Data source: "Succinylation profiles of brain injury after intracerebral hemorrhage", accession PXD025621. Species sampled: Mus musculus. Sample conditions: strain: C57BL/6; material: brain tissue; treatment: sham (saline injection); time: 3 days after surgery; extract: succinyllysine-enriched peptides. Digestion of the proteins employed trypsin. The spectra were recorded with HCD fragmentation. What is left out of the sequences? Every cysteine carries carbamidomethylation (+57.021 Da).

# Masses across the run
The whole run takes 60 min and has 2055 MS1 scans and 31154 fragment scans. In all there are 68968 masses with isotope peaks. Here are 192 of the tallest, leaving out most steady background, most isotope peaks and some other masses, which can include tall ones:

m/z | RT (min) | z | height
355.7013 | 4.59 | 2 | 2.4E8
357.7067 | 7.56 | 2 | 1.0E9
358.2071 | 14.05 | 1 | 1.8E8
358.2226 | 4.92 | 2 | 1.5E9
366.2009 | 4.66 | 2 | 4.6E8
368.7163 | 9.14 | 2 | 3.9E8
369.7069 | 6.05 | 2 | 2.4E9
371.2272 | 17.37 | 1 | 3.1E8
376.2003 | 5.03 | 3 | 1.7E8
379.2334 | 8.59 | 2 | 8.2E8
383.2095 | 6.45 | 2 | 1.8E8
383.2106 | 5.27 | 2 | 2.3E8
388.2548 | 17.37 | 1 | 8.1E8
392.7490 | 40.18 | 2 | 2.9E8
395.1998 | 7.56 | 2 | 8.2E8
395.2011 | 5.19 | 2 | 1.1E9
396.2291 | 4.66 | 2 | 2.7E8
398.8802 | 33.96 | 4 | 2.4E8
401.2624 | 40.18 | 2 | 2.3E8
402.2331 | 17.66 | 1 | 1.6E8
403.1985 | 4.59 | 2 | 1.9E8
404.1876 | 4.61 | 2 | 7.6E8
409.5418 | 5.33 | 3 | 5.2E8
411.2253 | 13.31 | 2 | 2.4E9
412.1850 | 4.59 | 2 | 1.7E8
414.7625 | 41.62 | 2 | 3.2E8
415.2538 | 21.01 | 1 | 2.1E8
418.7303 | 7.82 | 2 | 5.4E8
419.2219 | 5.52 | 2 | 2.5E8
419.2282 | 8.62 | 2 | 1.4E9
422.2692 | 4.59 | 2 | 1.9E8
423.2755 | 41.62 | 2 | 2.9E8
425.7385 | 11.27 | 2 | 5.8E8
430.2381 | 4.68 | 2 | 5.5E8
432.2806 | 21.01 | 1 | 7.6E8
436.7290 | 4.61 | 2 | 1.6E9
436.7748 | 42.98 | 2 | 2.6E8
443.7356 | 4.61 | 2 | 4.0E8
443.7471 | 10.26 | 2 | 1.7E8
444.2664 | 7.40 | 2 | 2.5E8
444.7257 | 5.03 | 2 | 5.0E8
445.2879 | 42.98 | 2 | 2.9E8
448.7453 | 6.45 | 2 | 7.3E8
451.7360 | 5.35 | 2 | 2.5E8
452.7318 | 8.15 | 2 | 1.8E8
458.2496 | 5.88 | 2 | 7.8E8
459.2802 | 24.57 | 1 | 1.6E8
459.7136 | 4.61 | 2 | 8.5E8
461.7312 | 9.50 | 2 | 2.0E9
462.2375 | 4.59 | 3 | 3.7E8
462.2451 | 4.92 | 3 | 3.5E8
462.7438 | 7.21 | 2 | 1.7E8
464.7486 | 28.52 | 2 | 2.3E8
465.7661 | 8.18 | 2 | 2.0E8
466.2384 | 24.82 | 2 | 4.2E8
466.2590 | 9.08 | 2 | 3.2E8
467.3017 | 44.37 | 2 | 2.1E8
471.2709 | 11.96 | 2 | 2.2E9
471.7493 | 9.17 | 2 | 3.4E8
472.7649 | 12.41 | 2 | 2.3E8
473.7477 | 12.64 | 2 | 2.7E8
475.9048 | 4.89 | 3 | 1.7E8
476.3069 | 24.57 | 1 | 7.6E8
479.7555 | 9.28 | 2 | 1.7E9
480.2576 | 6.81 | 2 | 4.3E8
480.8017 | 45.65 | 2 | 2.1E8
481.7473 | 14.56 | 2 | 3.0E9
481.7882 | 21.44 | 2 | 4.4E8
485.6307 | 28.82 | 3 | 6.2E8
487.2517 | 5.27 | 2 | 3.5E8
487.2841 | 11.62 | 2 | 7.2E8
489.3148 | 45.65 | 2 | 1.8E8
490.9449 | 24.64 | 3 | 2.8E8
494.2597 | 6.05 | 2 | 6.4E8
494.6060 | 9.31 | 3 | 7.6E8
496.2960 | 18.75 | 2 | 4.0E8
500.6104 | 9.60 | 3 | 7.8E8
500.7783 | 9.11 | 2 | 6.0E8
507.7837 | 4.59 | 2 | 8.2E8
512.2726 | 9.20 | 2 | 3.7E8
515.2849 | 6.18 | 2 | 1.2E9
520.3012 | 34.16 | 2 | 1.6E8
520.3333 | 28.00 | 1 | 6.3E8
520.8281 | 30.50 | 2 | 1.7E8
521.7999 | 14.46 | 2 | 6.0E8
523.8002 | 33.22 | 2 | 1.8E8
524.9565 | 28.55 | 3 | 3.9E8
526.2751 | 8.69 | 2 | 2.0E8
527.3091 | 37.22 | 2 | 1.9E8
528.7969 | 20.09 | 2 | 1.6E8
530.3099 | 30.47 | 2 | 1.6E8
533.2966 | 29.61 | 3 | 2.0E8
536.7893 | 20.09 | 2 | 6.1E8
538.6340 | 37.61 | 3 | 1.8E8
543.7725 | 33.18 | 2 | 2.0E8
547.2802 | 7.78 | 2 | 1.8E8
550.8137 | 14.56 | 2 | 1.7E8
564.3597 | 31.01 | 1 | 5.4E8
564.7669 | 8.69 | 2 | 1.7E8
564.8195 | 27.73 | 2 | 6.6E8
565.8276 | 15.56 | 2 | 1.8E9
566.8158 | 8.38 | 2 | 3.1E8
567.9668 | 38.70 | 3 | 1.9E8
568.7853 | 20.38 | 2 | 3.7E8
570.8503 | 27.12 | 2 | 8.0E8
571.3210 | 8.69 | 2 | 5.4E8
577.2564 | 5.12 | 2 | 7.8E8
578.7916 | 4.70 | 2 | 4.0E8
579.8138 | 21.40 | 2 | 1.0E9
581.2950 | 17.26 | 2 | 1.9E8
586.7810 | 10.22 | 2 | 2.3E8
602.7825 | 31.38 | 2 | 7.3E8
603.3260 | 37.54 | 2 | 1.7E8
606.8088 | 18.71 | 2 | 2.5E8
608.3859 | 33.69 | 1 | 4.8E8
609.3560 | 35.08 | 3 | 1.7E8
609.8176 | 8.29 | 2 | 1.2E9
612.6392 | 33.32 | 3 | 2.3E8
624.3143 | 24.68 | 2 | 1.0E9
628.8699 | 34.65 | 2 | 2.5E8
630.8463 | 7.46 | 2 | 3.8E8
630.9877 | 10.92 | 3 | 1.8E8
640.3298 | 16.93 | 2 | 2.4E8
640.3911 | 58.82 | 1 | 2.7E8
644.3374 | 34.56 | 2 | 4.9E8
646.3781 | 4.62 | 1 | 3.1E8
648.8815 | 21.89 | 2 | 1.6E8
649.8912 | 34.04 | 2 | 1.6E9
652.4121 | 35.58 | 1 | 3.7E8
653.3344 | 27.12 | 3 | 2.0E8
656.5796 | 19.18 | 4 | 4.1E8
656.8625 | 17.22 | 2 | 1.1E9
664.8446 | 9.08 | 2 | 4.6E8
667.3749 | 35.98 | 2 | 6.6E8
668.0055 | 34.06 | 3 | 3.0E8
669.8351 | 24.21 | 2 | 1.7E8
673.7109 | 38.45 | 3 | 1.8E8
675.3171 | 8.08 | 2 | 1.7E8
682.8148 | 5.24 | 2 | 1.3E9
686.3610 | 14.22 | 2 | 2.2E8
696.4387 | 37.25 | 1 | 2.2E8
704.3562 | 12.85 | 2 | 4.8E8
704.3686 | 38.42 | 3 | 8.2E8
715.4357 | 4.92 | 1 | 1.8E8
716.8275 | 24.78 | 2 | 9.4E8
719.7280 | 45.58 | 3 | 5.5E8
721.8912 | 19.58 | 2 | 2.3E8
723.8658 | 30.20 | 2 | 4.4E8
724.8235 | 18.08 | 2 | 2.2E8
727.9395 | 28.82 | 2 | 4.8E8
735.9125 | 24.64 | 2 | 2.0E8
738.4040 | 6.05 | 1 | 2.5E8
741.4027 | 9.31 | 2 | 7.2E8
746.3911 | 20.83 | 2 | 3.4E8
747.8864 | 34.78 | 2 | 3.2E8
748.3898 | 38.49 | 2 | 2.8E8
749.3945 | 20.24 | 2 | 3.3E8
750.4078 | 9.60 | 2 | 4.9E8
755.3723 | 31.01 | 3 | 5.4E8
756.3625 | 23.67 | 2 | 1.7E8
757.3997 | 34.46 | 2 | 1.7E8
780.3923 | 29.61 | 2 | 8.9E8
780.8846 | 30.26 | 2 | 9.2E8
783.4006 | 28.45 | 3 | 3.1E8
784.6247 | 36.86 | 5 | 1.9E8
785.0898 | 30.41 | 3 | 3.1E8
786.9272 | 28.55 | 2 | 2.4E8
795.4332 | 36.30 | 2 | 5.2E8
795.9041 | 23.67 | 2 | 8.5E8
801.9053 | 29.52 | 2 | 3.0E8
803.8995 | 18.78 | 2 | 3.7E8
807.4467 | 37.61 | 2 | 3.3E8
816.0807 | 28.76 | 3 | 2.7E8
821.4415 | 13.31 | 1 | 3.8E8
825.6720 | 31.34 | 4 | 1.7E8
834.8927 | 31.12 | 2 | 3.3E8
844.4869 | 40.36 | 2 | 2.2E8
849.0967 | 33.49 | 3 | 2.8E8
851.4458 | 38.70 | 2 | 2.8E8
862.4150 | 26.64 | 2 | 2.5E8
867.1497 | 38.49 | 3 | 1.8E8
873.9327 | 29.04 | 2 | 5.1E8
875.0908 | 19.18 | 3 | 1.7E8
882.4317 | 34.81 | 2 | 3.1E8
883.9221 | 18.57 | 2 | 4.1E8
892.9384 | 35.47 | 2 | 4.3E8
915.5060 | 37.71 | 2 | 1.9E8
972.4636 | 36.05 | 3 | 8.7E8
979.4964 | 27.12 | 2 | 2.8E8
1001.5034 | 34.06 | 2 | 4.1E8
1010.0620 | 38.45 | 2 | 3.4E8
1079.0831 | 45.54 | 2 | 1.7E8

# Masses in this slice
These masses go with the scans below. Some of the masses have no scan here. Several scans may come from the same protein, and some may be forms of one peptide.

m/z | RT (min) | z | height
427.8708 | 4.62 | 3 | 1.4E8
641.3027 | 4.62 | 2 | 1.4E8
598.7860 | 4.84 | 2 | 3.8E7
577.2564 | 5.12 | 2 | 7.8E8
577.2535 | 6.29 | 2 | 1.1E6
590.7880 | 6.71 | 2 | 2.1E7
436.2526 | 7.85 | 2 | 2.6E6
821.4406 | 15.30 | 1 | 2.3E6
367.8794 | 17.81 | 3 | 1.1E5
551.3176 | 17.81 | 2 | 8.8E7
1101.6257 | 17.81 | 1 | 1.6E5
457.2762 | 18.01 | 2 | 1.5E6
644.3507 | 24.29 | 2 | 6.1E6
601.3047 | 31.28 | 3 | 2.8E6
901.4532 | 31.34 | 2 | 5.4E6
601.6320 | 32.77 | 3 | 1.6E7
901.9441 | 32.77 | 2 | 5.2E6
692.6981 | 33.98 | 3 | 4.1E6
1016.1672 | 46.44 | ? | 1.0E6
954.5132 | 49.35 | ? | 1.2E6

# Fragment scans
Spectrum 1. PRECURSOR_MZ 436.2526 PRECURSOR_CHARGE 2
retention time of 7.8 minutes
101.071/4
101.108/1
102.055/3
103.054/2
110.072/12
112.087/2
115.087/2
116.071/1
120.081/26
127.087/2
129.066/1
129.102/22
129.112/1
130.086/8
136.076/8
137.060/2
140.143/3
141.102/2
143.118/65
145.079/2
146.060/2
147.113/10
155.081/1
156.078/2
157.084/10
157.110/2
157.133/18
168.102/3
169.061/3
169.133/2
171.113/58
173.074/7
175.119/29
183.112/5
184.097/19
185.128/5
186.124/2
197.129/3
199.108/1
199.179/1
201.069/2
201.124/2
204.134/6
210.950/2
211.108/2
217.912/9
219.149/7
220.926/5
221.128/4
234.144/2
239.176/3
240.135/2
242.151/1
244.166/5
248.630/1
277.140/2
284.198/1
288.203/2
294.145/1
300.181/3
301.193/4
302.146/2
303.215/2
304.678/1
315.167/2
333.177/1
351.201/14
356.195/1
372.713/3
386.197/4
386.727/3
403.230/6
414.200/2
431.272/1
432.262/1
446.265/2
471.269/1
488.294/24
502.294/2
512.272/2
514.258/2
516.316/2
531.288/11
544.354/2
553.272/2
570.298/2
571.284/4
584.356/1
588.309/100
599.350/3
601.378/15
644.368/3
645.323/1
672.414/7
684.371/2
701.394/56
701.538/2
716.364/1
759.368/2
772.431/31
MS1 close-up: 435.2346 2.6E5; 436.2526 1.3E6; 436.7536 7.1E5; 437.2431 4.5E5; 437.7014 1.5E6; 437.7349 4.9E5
Candidate: VAIGQK[Succinyl]R [0.90]
From: ATP synthase F(1) complex subunit alpha, mitochondrial (Atp5f1a, Q03265)
Peak assignments: 101.07 is Imm-Q, 112.09 is Imm-R-NH3, 129.11 is Imm-R, 143.12 is a2, 157.11 is y1-H2O, 157.13 is AI-CO internal, 171.11 is b2, 175.12 is y1, 185.13 is AI internal, 242.15 is AIG internal, 284.20 is b3, 351.20 is y5^2+, 403.23 is y2, 414.20 is GQK[Succinyl] internal, 514.26 is y3-NH3, 531.29 is y3, 570.30 is y4-H2O, 571.28 is y4-NH3, 588.31 is y4, 684.37 is y5-NH3, 701.39 is y5, 772.43 is y6

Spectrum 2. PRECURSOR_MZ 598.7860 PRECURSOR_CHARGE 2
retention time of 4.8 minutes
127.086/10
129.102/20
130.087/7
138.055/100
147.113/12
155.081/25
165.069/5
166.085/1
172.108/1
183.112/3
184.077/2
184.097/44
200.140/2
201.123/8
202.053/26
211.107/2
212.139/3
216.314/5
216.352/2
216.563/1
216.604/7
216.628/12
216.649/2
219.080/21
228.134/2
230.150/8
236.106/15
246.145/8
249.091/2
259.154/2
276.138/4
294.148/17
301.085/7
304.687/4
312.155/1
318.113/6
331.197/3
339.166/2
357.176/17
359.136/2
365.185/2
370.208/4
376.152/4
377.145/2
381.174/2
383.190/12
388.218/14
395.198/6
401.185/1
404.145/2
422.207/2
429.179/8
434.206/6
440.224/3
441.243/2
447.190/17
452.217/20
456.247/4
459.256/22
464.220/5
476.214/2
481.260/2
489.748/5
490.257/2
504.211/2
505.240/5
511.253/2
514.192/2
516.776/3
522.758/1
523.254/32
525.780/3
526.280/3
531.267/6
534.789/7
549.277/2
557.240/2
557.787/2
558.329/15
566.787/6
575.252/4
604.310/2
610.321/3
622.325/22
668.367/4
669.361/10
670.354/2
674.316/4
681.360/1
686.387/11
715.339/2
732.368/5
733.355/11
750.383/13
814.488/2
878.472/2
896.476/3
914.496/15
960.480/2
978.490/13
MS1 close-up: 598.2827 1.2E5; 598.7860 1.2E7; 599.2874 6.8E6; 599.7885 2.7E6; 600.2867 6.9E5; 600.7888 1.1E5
Candidate: AM[Oxidation]K[Succinyl]QVAGTM[Oxidation]K [0.99]
From: ATP synthase F(1) complex subunit alpha, mitochondrial (Atp5f1a, Q03265)
Peak assignments: 129.10 is y1-H2O, 130.09 is y1-NH3, 147.11 is y1, 155.08 is b2-CH4SO, 219.08 is b2, 228.13 is VAG internal, 230.15 is y2-CH4SO, 276.14 is y2-H2O, 294.15 is y2, 331.20 is y3-CH4SO, 383.19 is b3-CH4SO, 388.22 is y4-CH4SO, 395.20 is y3, 429.18 is b3-H2O, 434.21 is y4-H2O, 447.19 is b3, 452.22 is y4, 456.25 is K[Succinyl]QV internal, 459.26 is y5-CH4SO, 489.75 is y8^2+, 504.21 is M[Oxidation]K[Succinyl]Q internal, 505.24 is y5-H2O, 511.25 is b4-CH4SO, 523.25 is y5, 557.24 is b4-H2O, 566.79 is precursor-CH4SO^2+, 575.25 is b4, 604.31 is y6-H2O, 610.32 is b5-CH4SO, 622.33 is y6, 674.32 is b5, 681.36 is b6-CH4SO, 686.39 is y7-CH4SO, 732.37 is y7-H2O, 733.36 is y7-NH3, 750.38 is y7, 914.50 is y8-CH4SO, 960.48 is y8-H2O, 978.49 is y8

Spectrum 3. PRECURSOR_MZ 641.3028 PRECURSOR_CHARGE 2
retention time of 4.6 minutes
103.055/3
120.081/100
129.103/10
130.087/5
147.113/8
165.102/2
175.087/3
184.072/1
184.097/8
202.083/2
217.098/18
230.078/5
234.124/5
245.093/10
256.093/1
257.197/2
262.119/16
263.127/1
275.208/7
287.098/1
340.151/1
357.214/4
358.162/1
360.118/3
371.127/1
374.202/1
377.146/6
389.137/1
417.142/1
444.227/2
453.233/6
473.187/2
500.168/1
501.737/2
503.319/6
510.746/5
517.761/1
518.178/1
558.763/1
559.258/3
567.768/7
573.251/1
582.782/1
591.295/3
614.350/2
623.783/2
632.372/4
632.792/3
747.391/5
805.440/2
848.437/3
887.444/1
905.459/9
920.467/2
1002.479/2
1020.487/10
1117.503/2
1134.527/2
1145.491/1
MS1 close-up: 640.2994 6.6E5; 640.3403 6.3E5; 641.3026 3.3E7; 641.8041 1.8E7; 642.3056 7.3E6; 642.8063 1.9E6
Candidate: FNDGTDEK[Succinyl]KK [0.95]
From: ATP synthase F(1) complex subunit alpha, mitochondrial (Atp5f1a, Q03265)
Peak assignments: 120.08 is Imm-F, 129.10 is y1-H2O, 130.09 is y1-NH3, 147.11 is y1, 202.08 is ND-CO internal, 230.08 is ND internal, 234.12 is a2, 245.09 is b2-NH3, 257.20 is y2-H2O, 262.12 is b2, 275.21 is y2, 287.10 is NDG internal, 340.15 is EK[Succinyl]-H2O internal, 357.21 is K[Succinyl]K internal, 358.16 is EK[Succinyl] internal, 360.12 is b3-NH3, 374.20 is y5^2+, 377.15 is b3, 417.14 is b4-NH3, 444.23 is y7-H2O^2+, 453.23 is y7^2+, 473.19 is DEK[Succinyl] internal, 501.74 is y8-H2O^2+, 503.32 is y3, 510.75 is y8^2+, 558.76 is y9-H2O^2+, 559.26 is y9-NH3^2+, 567.77 is y9^2+, 614.35 is y4-H2O, 632.79 is precursor-NH3^2+, 747.39 is y5, 848.44 is y6, 887.44 is y7-H2O, 905.46 is y7, 1002.48 is y8-H2O, 1020.49 is y8, 1117.50 is y9-NH3, 1134.53 is y9

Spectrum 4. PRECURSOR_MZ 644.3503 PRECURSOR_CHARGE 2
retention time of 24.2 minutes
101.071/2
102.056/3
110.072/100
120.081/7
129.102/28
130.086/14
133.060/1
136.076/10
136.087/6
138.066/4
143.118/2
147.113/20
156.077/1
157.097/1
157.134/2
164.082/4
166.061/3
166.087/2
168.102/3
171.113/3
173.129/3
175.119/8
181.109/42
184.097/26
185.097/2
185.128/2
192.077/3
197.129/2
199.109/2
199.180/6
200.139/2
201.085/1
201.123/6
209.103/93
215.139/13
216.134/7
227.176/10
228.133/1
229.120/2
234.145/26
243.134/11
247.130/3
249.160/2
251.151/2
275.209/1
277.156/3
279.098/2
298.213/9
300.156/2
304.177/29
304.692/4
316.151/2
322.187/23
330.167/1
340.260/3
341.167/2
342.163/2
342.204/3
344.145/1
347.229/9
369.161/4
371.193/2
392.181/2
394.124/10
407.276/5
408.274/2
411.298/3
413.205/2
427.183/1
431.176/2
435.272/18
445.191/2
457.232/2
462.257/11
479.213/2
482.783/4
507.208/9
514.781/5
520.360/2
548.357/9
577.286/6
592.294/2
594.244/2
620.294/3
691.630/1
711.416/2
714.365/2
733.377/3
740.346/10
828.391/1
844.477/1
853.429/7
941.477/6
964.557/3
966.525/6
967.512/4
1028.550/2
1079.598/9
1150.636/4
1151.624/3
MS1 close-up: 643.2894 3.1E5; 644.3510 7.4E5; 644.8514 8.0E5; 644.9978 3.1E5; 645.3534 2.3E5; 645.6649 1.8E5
Candidate: HALIIYDDLSK [0.99]
From: ATP synthase F(1) complex subunit alpha, mitochondrial (Atp5f1a, Q03265)
Peak assignments: 110.07 is Imm-H, 129.10 is y1-H2O, 130.09 is y1-NH3, 136.08 is Imm-Y, 147.11 is y1, 157.13 is AL-CO internal, 173.13 is LS-CO internal, 181.11 is a2, 185.13 is AL internal, 199.18 is LI-CO internal, 201.12 is LS internal, 209.10 is b2, 216.13 is y2-H2O, 227.18 is LI internal, 229.12 is DL internal, 234.15 is y2, 249.16 is IY-CO internal, 277.16 is IY internal, 279.10 is YD internal, 298.21 is ALI internal, 304.18 is b3-H2O, 316.15 is DLS internal, 322.19 is b3, 340.26 is LII internal, 344.15 is DDL internal, 347.23 is y3, 392.18 is IYD internal, 394.12 is YDD internal, 407.28 is a4, 411.30 is ALII internal, 431.18 is DDLS internal, 435.27 is b4, 462.26 is y4, 507.21 is IYDD internal, 520.36 is a5, 548.36 is b5, 577.29 is y5, 711.42 is b6, 740.35 is y6, 853.43 is y7, 941.48 is b8, 1079.60 is y9, 1150.64 is y10

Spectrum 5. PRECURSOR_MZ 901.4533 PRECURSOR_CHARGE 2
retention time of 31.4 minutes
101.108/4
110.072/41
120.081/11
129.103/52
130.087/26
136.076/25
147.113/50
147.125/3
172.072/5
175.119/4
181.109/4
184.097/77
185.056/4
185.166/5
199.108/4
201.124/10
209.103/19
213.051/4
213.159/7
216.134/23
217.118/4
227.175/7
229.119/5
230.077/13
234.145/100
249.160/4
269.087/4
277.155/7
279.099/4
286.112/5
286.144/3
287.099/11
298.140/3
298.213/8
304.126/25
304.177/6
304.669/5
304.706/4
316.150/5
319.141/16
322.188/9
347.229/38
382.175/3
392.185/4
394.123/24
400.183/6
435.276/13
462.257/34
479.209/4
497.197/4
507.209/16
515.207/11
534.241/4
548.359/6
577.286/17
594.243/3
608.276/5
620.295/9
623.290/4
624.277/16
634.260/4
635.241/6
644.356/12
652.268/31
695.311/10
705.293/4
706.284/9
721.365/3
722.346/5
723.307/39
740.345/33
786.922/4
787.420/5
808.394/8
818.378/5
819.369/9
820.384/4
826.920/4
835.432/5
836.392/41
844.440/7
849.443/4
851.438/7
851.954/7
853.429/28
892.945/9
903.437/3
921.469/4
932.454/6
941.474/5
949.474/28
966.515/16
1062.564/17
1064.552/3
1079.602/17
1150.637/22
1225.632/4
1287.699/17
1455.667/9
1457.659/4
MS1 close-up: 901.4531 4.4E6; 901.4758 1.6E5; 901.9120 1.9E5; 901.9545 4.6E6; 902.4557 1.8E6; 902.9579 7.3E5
Compared with scan 4, the neutral mass is about 514.21 Da heavier. Shared peaks include scan 4's y2, y3, y4, y5, y6, y7, y9 and y10. Shifted by that mass: that scan's b2 to 723.31 (b6 here), b3 to 836.39 (b7 here), b4 to 949.47 (b8 here), b5 to 1062.56 (b9 here), b6 to 1225.63 (b10 here).
Candidate: DNGK[Succinyl]HALIIYDDLSK [0.99]
From: ATP synthase F(1) complex subunit alpha, mitochondrial (Atp5f1a, Q03265)
Peak assignments: 101.11 is Imm-K, 110.07 is Imm-H, 129.10 is y1-H2O, 130.09 is y1-NH3, 136.08 is Imm-Y, 147.11 is y1, 172.07 is NG internal, 181.11 is HA-CO internal, 201.12 is LS internal, 209.10 is HA internal, 213.05 is b2-NH3, 216.13 is y2-H2O, 217.12 is y2-NH3, 227.18 is LI internal, 229.12 is DL internal, 230.08 is b2, 234.15 is y2, 249.16 is IY-CO internal, 269.09 is b3-H2O, 277.16 is IY internal, 279.10 is YD internal, 287.10 is b3, 298.14 is DLS-H2O internal, 298.21 is ALI internal, 316.15 is DLS internal, 322.19 is HAL internal, 347.23 is y3, 394.12 is YDD internal, 400.18 is NGK[Succinyl] internal, 462.26 is y4, 497.20 is b4-H2O, 507.21 is IYDD internal, 515.21 is b4, 577.29 is y5, 624.28 is a5, 634.26 is b5-H2O, 635.24 is b5-NH3, 644.36 is y11^2+, 652.27 is b5, 695.31 is a6, 705.29 is b6-H2O, 706.28 is b6-NH3, 722.35 is y6-H2O, 723.31 is b6, 740.35 is y6, 786.92 is y13^2+, 787.42 is y13^2+ isotope, 808.39 is a7, 818.38 is b7-H2O, 819.37 is b7-NH3, 835.43 is y7-H2O, 836.39 is b7, 853.43 is y7, 892.95 is precursor-NH3^2+, 932.45 is b8-NH3, 949.47 is b8, 966.52 is y8, 1062.56 is b9, 1079.60 is y9, 1150.64 is y10, 1225.63 is b10, 1287.70 is y11, 1455.67 is b12

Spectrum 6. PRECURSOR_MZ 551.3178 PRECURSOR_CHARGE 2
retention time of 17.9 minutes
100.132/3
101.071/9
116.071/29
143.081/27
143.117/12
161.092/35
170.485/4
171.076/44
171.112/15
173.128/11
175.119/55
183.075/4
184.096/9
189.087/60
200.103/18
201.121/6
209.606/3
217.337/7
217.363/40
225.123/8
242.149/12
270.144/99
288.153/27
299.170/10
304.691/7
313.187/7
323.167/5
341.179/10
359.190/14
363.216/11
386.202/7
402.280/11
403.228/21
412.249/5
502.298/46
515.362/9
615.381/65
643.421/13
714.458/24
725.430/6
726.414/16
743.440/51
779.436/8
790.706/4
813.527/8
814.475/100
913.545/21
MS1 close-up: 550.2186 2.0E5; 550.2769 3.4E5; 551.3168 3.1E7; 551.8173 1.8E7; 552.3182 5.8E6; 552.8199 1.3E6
Candidate: STVAQLVK[Succinyl]R [0.99]
From: ATP synthase F(1) complex subunit alpha, mitochondrial (Atp5f1a, Q03265)
Peak assignments: 101.07 is Imm-Q, 143.12 is VA-CO internal, 161.09 is a2, 171.08 is b2-H2O, 171.11 is VA internal, 173.13 is TV-CO internal, 175.12 is y1, 189.09 is b2, 200.10 is AQ internal, 201.12 is TV internal, 242.15 is QL internal, 270.14 is b3-H2O, 288.15 is b3, 299.17 is VAQ internal, 313.19 is AQL internal, 341.18 is b4-H2O, 359.19 is b4, 386.20 is y2-NH3, 403.23 is y2, 502.30 is y3, 615.38 is y4, 726.41 is y5-NH3, 743.44 is y5, 814.48 is y6, 913.55 is y7

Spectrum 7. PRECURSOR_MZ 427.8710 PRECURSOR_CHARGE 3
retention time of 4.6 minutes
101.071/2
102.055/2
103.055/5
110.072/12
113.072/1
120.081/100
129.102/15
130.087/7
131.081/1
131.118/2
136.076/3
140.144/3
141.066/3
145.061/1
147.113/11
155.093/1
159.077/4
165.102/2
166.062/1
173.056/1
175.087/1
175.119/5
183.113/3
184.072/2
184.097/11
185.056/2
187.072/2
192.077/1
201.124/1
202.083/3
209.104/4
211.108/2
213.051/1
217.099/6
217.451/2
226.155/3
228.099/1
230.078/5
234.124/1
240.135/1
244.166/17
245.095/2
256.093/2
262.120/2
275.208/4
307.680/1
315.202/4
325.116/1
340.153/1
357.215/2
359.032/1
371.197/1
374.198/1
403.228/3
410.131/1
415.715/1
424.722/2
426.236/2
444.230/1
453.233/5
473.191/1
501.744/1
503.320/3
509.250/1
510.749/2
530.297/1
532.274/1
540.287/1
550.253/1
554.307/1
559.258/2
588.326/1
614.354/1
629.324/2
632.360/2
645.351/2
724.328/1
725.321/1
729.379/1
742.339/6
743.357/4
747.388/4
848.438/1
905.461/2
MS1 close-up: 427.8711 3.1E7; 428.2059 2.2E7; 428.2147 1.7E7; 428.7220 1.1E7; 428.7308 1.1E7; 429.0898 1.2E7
The same neutral mass as scan 3, at another charge and at about the same time. The peaks in common include scan 3's y2, y3, y5, y5^2+, y6, y7, y7^2+ and y8^2+.
Candidate: FNDGTDEK[Succinyl]KK [0.70] or FNDGTDEKK[Succinyl]K [0.25]
Positional isomers that this scan does not fully resolve.
From: ATP synthase F(1) complex subunit alpha, mitochondrial (Atp5f1a, Q03265)
Peak assignments (best match): 102.06 is Imm-E, 120.08 is Imm-F, 129.10 is y1-H2O, 130.09 is y1-NH3, 131.08 is GT-CO internal, 141.07 is GT-H2O internal, 145.06 is DG-CO internal, 147.11 is y1, 159.08 is GT internal, 173.06 is DG internal, 202.08 is ND-CO internal, 230.08 is ND internal, 234.12 is a2, 245.10 is b2-NH3, 262.12 is b2, 275.21 is y2, 307.68 is y4-H2O^2+, 357.22 is K[Succinyl]K internal, 374.20 is y5^2+, 415.72 is y6-H2O^2+, 424.72 is y6^2+, 444.23 is y7-H2O^2+, 453.23 is y7^2+, 473.19 is DEK[Succinyl] internal, 501.74 is y8-H2O^2+, 503.32 is y3, 510.75 is y8^2+, 559.26 is y9-NH3^2+, 614.35 is y4-H2O, 632.36 is y4, 729.38 is y5-H2O, 747.39 is y5, 848.44 is y6, 905.46 is y7

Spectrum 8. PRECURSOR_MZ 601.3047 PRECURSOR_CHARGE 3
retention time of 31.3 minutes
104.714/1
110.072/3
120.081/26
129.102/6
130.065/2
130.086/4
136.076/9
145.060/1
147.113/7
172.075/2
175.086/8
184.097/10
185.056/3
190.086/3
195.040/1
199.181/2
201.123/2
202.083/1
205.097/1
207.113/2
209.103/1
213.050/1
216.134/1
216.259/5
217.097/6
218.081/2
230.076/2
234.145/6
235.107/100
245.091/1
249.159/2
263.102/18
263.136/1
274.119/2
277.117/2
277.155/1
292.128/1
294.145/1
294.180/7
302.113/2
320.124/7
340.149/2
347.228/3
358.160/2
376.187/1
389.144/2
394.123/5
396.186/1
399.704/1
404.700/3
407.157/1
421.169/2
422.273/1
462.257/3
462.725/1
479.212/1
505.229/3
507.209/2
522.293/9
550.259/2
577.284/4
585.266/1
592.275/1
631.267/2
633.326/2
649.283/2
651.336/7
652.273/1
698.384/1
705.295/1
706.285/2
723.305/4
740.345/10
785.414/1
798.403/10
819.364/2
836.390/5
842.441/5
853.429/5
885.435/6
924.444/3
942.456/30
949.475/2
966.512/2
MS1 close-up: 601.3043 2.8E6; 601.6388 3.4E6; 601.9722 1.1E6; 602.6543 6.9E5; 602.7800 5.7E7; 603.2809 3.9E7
Same neutral mass as scan 5, at another charge and at about the same time. The peaks in common include scan 5's y1, y2, y3, y4, y5, y6, y7 and y8.
Candidate: DNGK[Succinyl]HALIIYDDLSK [0.99]
From: ATP synthase F(1) complex subunit alpha, mitochondrial (Atp5f1a, Q03265)
Peak assignments: 110.07 is Imm-H, 129.10 is y1-H2O, 130.09 is y1-NH3, 136.08 is Imm-Y, 147.11 is y1, 202.08 is a2, 213.05 is b2-NH3, 216.13 is y2-H2O, 230.08 is b2, 234.15 is y2, 347.23 is y3, 462.26 is y4, 577.28 is y5, 652.27 is b5, 705.30 is b6-H2O, 706.29 is b6-NH3, 723.31 is b6, 740.35 is y6, 819.36 is b7-NH3, 836.39 is b7, 853.43 is y7, 949.48 is b8, 966.51 is y8

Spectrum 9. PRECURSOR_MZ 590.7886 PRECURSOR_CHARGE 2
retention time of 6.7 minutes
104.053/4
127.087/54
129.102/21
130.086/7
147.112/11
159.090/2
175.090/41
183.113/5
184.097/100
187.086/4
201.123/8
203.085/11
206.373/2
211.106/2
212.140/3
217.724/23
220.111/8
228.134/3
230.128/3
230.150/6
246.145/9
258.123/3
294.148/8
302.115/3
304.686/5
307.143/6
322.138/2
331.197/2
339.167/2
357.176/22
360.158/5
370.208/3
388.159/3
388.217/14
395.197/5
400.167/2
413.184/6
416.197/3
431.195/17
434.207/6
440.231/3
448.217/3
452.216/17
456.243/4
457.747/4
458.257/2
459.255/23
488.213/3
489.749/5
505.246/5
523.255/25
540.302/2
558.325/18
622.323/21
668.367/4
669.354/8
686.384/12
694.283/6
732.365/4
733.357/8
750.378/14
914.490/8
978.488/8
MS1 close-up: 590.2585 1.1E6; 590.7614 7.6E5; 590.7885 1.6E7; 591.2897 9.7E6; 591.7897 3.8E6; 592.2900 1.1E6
Compared with scan 2, this peptide measures about 15.99 Da lighter. Recurring here: that scan's y2, y3, y4, y5, y6, y7, y8 and y8^2+. Moved by the same mass: scan 2's b2 to 203.09, b3 to 431.20.
Candidate: AMK[Succinyl]QVAGTM[Oxidation]K [0.99]
From: ATP synthase F(1) complex subunit alpha, mitochondrial (Atp5f1a, Q03265)
Peak assignments: 104.05 is Imm-M, 129.10 is y1-H2O, 130.09 is y1-NH3, 147.11 is y1, 175.09 is a2, 203.09 is b2, 228.13 is VAG internal, 230.15 is y2-CH4SO, 294.15 is y2, 331.20 is y3-CH4SO, 388.22 is y4-CH4SO, 395.20 is y3, 413.18 is b3-H2O, 431.20 is b3, 434.21 is y4-H2O, 452.22 is y4, 456.24 is K[Succinyl]QV internal, 457.75 is y8-CH4SO^2+, 459.26 is y5-CH4SO, 488.21 is MK[Succinyl]Q internal, 489.75 is y8^2+, 505.25 is y5-H2O, 523.26 is y5, 558.33 is y6-CH4SO, 622.32 is y6, 686.38 is y7-CH4SO, 732.37 is y7-H2O, 733.36 is y7-NH3, 750.38 is y7, 914.49 is y8-CH4SO, 978.49 is y8

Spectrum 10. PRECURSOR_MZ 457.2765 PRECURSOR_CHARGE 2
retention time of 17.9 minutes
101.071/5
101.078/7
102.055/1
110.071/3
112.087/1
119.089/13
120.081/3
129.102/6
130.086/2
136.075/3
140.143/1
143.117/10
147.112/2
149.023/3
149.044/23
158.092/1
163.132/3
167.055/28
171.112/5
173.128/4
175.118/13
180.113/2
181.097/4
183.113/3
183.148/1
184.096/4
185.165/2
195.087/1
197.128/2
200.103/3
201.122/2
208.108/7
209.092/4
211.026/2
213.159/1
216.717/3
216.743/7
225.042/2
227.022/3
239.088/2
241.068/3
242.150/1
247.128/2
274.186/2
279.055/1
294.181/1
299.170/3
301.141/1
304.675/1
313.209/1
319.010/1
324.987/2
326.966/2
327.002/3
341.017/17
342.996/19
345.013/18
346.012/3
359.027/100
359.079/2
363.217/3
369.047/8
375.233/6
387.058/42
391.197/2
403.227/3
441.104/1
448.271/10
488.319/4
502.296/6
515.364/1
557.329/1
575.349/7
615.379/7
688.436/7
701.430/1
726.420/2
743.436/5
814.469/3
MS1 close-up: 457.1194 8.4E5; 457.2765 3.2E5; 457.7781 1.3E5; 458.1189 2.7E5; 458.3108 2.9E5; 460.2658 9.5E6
Candidate: VAQLVK[Succinyl]R [0.40]
From: ATP synthase F(1) complex subunit alpha, mitochondrial (Atp5f1a, Q03265), if the peptide is right
Peak assignments: 101.07 is Imm-Q, 112.09 is Imm-R-NH3, 143.12 is a2, 158.09 is y1-NH3, 171.11 is b2, 175.12 is y1, 299.17 is b3, 403.23 is y2, 448.27 is precursor-H2O^2+, 502.30 is y3, 615.38 is y4, 743.44 is y5, 814.47 is y6

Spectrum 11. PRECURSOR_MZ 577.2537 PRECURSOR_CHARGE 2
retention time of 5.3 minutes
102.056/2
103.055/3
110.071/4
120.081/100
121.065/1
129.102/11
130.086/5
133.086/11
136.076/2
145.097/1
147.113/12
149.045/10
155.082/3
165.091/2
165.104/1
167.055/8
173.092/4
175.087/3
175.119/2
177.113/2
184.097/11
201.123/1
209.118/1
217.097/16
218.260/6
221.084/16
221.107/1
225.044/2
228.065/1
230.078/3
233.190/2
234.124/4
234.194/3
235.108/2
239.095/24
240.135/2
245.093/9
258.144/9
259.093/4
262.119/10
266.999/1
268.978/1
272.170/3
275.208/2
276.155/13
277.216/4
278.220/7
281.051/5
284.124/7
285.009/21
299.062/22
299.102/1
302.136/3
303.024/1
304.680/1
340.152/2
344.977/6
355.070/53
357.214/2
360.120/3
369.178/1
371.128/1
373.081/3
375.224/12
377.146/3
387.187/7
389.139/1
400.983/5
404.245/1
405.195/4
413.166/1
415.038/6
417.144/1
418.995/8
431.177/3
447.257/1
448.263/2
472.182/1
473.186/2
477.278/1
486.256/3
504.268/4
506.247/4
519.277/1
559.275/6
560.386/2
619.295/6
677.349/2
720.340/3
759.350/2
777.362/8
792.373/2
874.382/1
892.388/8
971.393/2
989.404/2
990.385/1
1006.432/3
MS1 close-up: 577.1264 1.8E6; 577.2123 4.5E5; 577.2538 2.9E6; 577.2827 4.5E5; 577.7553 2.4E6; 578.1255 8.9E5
Compared with scan 3, the neutral mass is about 128.10 Da lighter. The peaks in common include scan 3's b2, b3 and y1. Shifted by that mass: that scan's y3 to 375.22 (y2 here), y5 to 619.30 (y4 here), y6 to 720.34 (y5 here), y7 to 777.36 (y6 here), y8 to 892.39 (y7 here).
Candidate: FNDGTDEK[Succinyl]K [0.99]
From: ATP synthase F(1) complex subunit alpha, mitochondrial (Atp5f1a, Q03265)
Peak assignments: 102.06 is Imm-E, 120.08 is Imm-F, 129.10 is y1-H2O, 130.09 is y1-NH3, 147.11 is y1, 234.12 is a2, 245.09 is b2-NH3, 262.12 is b2, 357.21 is y2-H2O, 360.12 is b3-NH3, 375.22 is y2, 377.15 is b3, 417.14 is b4-NH3, 473.19 is DEK[Succinyl] internal, 486.26 is y3-H2O, 504.27 is y3, 619.30 is y4, 720.34 is y5, 759.35 is y6-H2O, 777.36 is y6, 874.38 is y7-H2O, 892.39 is y7, 1006.43 is y8

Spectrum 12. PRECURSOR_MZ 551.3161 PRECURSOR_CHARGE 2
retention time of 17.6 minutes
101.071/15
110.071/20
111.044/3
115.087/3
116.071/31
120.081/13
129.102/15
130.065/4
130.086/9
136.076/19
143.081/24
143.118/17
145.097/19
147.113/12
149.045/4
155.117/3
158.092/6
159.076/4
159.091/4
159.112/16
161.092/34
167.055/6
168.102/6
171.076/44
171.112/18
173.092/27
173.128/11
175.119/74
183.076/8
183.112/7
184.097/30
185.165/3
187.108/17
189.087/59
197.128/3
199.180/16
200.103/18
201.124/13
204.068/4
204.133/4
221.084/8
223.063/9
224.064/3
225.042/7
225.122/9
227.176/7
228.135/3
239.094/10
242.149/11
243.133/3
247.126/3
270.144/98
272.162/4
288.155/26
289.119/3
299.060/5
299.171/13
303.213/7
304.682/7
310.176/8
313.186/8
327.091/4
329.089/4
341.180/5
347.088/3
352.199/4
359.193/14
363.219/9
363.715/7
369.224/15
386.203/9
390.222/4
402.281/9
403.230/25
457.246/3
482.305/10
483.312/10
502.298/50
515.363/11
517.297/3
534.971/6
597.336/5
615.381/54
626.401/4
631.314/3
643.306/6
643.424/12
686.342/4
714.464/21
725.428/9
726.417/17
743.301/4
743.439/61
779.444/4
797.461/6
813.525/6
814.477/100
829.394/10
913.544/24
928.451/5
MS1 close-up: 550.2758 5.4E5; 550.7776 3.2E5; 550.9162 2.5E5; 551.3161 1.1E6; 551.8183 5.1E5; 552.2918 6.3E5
Same precursor as scan 6 and at about the same time. Recurring here: scan 6's b4, y1, y2, y3, y4, y5, y6 and y7.
Candidate: STVAQLVK[Succinyl]R [0.99]
From: ATP synthase F(1) complex subunit alpha, mitochondrial (Atp5f1a, Q03265)
Peak assignments: 101.07 is Imm-Q, 143.12 is VA-CO internal, 158.09 is y1-NH3, 161.09 is a2, 171.08 is b2-H2O, 171.11 is VA internal, 173.13 is TV-CO internal, 175.12 is y1, 183.11 is TV-H2O internal, 189.09 is b2, 200.10 is AQ internal, 201.12 is TV internal, 242.15 is QL internal, 270.14 is b3-H2O, 272.16 is TVA internal, 288.16 is b3, 299.17 is VAQ internal, 313.19 is AQL internal, 341.18 is b4-H2O, 359.19 is b4, 386.20 is y2-NH3, 403.23 is y2, 502.30 is y3, 615.38 is y4, 726.42 is y5-NH3, 743.44 is y5, 814.48 is y6, 913.54 is y7

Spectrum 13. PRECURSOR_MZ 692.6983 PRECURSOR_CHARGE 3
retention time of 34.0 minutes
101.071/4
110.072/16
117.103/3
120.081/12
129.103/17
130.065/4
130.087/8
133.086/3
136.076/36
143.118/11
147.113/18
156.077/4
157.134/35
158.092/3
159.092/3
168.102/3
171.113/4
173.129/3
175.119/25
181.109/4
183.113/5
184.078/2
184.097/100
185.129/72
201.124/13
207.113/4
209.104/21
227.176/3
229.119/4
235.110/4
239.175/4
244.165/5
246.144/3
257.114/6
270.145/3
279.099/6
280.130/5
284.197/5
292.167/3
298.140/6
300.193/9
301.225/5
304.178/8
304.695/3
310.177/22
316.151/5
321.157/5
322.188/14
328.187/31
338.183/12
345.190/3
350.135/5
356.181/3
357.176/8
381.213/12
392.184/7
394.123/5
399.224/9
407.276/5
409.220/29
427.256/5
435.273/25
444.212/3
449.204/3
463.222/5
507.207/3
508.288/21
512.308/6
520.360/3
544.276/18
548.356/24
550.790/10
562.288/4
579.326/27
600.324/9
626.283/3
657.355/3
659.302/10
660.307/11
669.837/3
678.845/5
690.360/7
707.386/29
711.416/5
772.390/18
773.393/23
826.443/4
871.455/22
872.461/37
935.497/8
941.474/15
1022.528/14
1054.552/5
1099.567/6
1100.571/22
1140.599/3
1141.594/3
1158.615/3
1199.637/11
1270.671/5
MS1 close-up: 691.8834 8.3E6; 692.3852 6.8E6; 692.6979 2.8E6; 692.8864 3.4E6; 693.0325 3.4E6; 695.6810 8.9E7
Against scan 4, the neutral mass is about 788.39 Da heavier. Shared peaks include scan 4's b2, b3, b4, b5, b6 and b8. Moved by the same mass: scan 4's y1 to 935.50 (y7 here), y2 to 1022.53 (y8 here).
Candidate: HALIIYDDLSK[Succinyl]QAVAYR [0.99]
From: ATP synthase F(1) complex subunit alpha, mitochondrial (Atp5f1a, Q03265)
Peak assignments: 101.07 is Imm-Q, 110.07 is Imm-H, 136.08 is Imm-Y, 158.09 is y1-NH3, 175.12 is y1, 181.11 is a2, 209.10 is b2, 298.14 is DLS-H2O internal, 304.18 is b3-H2O, 316.15 is DLS internal, 321.16 is y2-NH3, 322.19 is b3, 338.18 is y2, 392.18 is IYD internal, 394.12 is YDD internal, 407.28 is a4, 409.22 is y3, 435.27 is b4, 444.21 is SK[Succinyl]Q internal, 507.21 is IYDD internal, 508.29 is y4, 520.36 is a5, 548.36 is b5, 579.33 is y5, 690.36 is y6-NH3, 707.39 is y6, 711.42 is b6, 826.44 is b7, 935.50 is y7, 941.47 is b8, 1022.53 is y8, 1054.55 is b9, 1141.59 is b10

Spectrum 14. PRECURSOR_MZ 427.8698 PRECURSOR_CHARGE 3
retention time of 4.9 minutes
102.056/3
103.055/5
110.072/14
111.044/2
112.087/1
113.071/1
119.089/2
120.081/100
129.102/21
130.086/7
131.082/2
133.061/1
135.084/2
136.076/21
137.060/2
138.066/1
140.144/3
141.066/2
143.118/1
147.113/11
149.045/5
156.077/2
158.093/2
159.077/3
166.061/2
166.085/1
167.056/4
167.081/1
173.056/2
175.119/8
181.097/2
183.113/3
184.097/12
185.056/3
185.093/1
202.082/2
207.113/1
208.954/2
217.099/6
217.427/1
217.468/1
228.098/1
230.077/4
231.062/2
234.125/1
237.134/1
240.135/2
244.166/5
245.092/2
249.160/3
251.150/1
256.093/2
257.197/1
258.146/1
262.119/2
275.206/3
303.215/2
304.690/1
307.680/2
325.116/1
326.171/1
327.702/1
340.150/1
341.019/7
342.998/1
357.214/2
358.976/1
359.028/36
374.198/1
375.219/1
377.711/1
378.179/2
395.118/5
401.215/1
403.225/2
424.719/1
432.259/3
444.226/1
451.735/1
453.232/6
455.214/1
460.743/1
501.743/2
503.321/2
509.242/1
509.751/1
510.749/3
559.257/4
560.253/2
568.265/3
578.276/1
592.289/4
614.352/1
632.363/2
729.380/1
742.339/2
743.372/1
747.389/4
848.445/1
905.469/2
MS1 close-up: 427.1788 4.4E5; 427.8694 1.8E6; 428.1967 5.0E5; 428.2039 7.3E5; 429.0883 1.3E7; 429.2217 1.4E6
The same neutral mass as scan 3, in a different charge state and at about the same time. A modification may sit on another residue here, which would move the fragments between the two sites. Shared peaks include scan 3's y1, y3, y5, y5^2+, y6, y7, y7^2+ and y8^2+.
Candidate: FNDGTDEKK[Succinyl]K [0.50] or FNDGTDEK[Succinyl]KK [0.50]
Positional isomers that this scan does not fully resolve.
From: ATP synthase F(1) complex subunit alpha, mitochondrial (Atp5f1a, Q03265)
Peak assignments (best match): 102.06 is Imm-E, 120.08 is Imm-F, 129.10 is y1-H2O, 130.09 is y1-NH3, 147.11 is y1, 234.13 is a2, 245.09 is b2-NH3, 262.12 is b2, 307.68 is y4-H2O^2+, 357.21 is y2-H2O, 374.20 is y5^2+, 375.22 is y2, 424.72 is y6^2+, 444.23 is y7-H2O^2+, 453.23 is y7^2+, 501.74 is y8-H2O^2+, 503.32 is y3, 510.75 is y8^2+, 559.26 is y9-NH3^2+, 614.35 is y4-H2O, 632.36 is y4, 729.38 is y5-H2O, 747.39 is y5, 848.45 is y6, 905.47 is y7

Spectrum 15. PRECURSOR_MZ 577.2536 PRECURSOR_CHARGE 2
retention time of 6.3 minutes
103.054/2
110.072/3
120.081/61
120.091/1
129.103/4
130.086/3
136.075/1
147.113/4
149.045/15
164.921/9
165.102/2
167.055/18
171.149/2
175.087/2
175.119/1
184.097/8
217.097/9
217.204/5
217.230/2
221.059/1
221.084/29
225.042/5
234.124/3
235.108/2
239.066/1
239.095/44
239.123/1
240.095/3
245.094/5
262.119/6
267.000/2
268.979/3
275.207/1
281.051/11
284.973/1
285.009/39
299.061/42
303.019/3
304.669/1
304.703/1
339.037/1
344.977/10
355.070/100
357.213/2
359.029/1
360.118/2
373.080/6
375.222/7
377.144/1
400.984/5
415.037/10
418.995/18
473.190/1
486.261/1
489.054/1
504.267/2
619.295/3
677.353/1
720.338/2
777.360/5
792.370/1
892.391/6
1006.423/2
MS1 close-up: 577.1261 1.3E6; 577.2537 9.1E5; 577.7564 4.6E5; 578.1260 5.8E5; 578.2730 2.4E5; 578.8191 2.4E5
Same precursor as scan 11. Shared peaks include scan 11's y1, y2, y3, y4, y5, y6, y7 and y8.
Candidate: FNDGTDEK[Succinyl]K [0.99]
From: ATP synthase F(1) complex subunit alpha, mitochondrial (Atp5f1a, Q03265)
Peak assignments: 120.08 is Imm-F, 129.10 is y1-H2O, 130.09 is y1-NH3, 147.11 is y1, 234.12 is a2, 245.09 is b2-NH3, 262.12 is b2, 357.21 is y2-H2O, 360.12 is b3-NH3, 375.22 is y2, 377.14 is b3, 473.19 is DEK[Succinyl] internal, 486.26 is y3-H2O, 504.27 is y3, 619.30 is y4, 720.34 is y5, 777.36 is y6, 892.39 is y7, 1006.42 is y8

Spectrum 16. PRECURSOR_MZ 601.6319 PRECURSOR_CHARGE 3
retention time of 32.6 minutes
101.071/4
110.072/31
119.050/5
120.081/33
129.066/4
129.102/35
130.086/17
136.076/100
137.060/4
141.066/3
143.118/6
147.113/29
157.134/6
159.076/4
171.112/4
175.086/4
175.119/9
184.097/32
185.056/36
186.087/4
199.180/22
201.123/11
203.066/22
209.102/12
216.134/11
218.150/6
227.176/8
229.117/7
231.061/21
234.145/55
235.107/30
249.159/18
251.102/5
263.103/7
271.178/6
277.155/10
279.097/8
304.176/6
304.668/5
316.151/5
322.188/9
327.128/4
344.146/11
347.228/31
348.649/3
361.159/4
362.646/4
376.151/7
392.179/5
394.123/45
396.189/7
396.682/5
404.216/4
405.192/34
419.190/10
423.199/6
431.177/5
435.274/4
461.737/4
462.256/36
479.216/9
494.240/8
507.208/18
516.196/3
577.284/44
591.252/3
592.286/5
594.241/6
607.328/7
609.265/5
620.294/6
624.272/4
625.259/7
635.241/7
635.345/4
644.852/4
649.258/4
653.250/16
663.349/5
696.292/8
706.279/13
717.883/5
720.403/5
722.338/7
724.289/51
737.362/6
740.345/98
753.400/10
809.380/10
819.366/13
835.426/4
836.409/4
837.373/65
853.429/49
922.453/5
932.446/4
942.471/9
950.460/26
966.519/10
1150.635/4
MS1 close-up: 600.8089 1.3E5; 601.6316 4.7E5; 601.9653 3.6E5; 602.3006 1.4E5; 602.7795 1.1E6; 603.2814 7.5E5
Compared with scan 8, the neutral mass is about 0.98 Da heavier. Shared peaks include that scan's y1, y2, y3, y4, y5, y6, y7 and y8. Moved by the same mass: scan 8's b2 to 231.06, b5 to 653.25, b6 to 724.29, b7 to 837.37, b8 to 950.46.
Candidate: DN[Deamidated]GK[Succinyl]HALIIYDDLSK [0.90]
From: ATP synthase F(1) complex subunit alpha, mitochondrial (Atp5f1a, Q03265)
Peak assignments: 110.07 is Imm-H, 129.10 is y1-H2O, 130.09 is y1-NH3, 136.08 is Imm-Y, 147.11 is y1, 199.18 is LI-CO internal, 201.12 is LS internal, 203.07 is a2, 209.10 is HA internal, 216.13 is y2-H2O, 227.18 is LI internal, 229.12 is DL internal, 231.06 is b2, 234.15 is y2, 249.16 is IY-CO internal, 251.10 is YD-CO internal, 277.16 is IY internal, 279.10 is YD internal, 316.15 is DLS internal, 322.19 is HAL internal, 327.13 is b5^2+, 344.15 is DDL internal, 347.23 is y3, 362.65 is b6^2+, 392.18 is IYD internal, 394.12 is YDD internal, 419.19 is b7^2+, 423.20 is GK[Succinyl]H internal, 431.18 is DDLS internal, 435.27 is HALI internal, 462.26 is y4, 507.21 is IYDD internal, 516.20 is b4, 577.28 is y5, 625.26 is a5, 635.24 is b5-H2O, 635.35 is y11-H2O^2+, 653.25 is b5, 696.29 is a6, 706.28 is b6-H2O, 722.34 is y6-H2O, 724.29 is b6, 740.35 is y6, 809.38 is a7, 819.37 is b7-H2O, 835.43 is y7-H2O, 836.41 is y7-NH3, 837.37 is b7, 853.43 is y7, 932.45 is b8-H2O, 950.46 is b8, 966.52 is y8, 1150.64 is y10

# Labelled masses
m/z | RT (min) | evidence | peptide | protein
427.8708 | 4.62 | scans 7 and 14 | FNDGTDEK[Succinyl]KK (site uncertain) | Atp5f1a
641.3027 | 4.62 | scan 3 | FNDGTDEK[Succinyl]KK | Atp5f1a
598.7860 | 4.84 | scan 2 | AM[Oxidation]K[Succinyl]QVAGTM[Oxidation]K | Atp5f1a
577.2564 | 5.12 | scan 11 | FNDGTDEK[Succinyl]K | Atp5f1a
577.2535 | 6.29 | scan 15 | FNDGTDEK[Succinyl]K | Atp5f1a
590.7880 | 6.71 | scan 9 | AMK[Succinyl]QVAGTM[Oxidation]K | Atp5f1a
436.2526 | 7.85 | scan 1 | VAIGQK[Succinyl]R | Atp5f1a
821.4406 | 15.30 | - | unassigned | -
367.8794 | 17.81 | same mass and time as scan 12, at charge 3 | STVAQLVK[Succinyl]R | Atp5f1a
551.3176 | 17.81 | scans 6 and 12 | STVAQLVK[Succinyl]R | Atp5f1a
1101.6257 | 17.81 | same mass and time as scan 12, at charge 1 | STVAQLVK[Succinyl]R | Atp5f1a
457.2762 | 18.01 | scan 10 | VAQLVK[Succinyl]R (only a guess) | Atp5f1a, if the peptide is right
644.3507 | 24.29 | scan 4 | HALIIYDDLSK | Atp5f1a
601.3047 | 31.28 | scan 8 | DNGK[Succinyl]HALIIYDDLSK | Atp5f1a
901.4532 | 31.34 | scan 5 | DNGK[Succinyl]HALIIYDDLSK | Atp5f1a
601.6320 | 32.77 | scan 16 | DN[Deamidated]GK[Succinyl]HALIIYDDLSK | Atp5f1a
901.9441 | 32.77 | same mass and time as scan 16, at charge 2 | DN[Deamidated]GK[Succinyl]HALIIYDDLSK | Atp5f1a
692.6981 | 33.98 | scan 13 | HALIIYDDLSK[Succinyl]QAVAYR | Atp5f1a
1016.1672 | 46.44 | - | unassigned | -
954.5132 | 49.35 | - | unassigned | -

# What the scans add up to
- Scans 1, 2, 3, 4, 5, 6, 7, 8, 9, 11, 12, 13, 14, 15 and 16: 8 peptides of ATP synthase F(1) complex subunit alpha, mitochondrial (Atp5f1a, Q03265). These scans cover residues 232-241, 247-262, 302-322 and 425-434 of its 553 residues. Scan 10 may belong here too.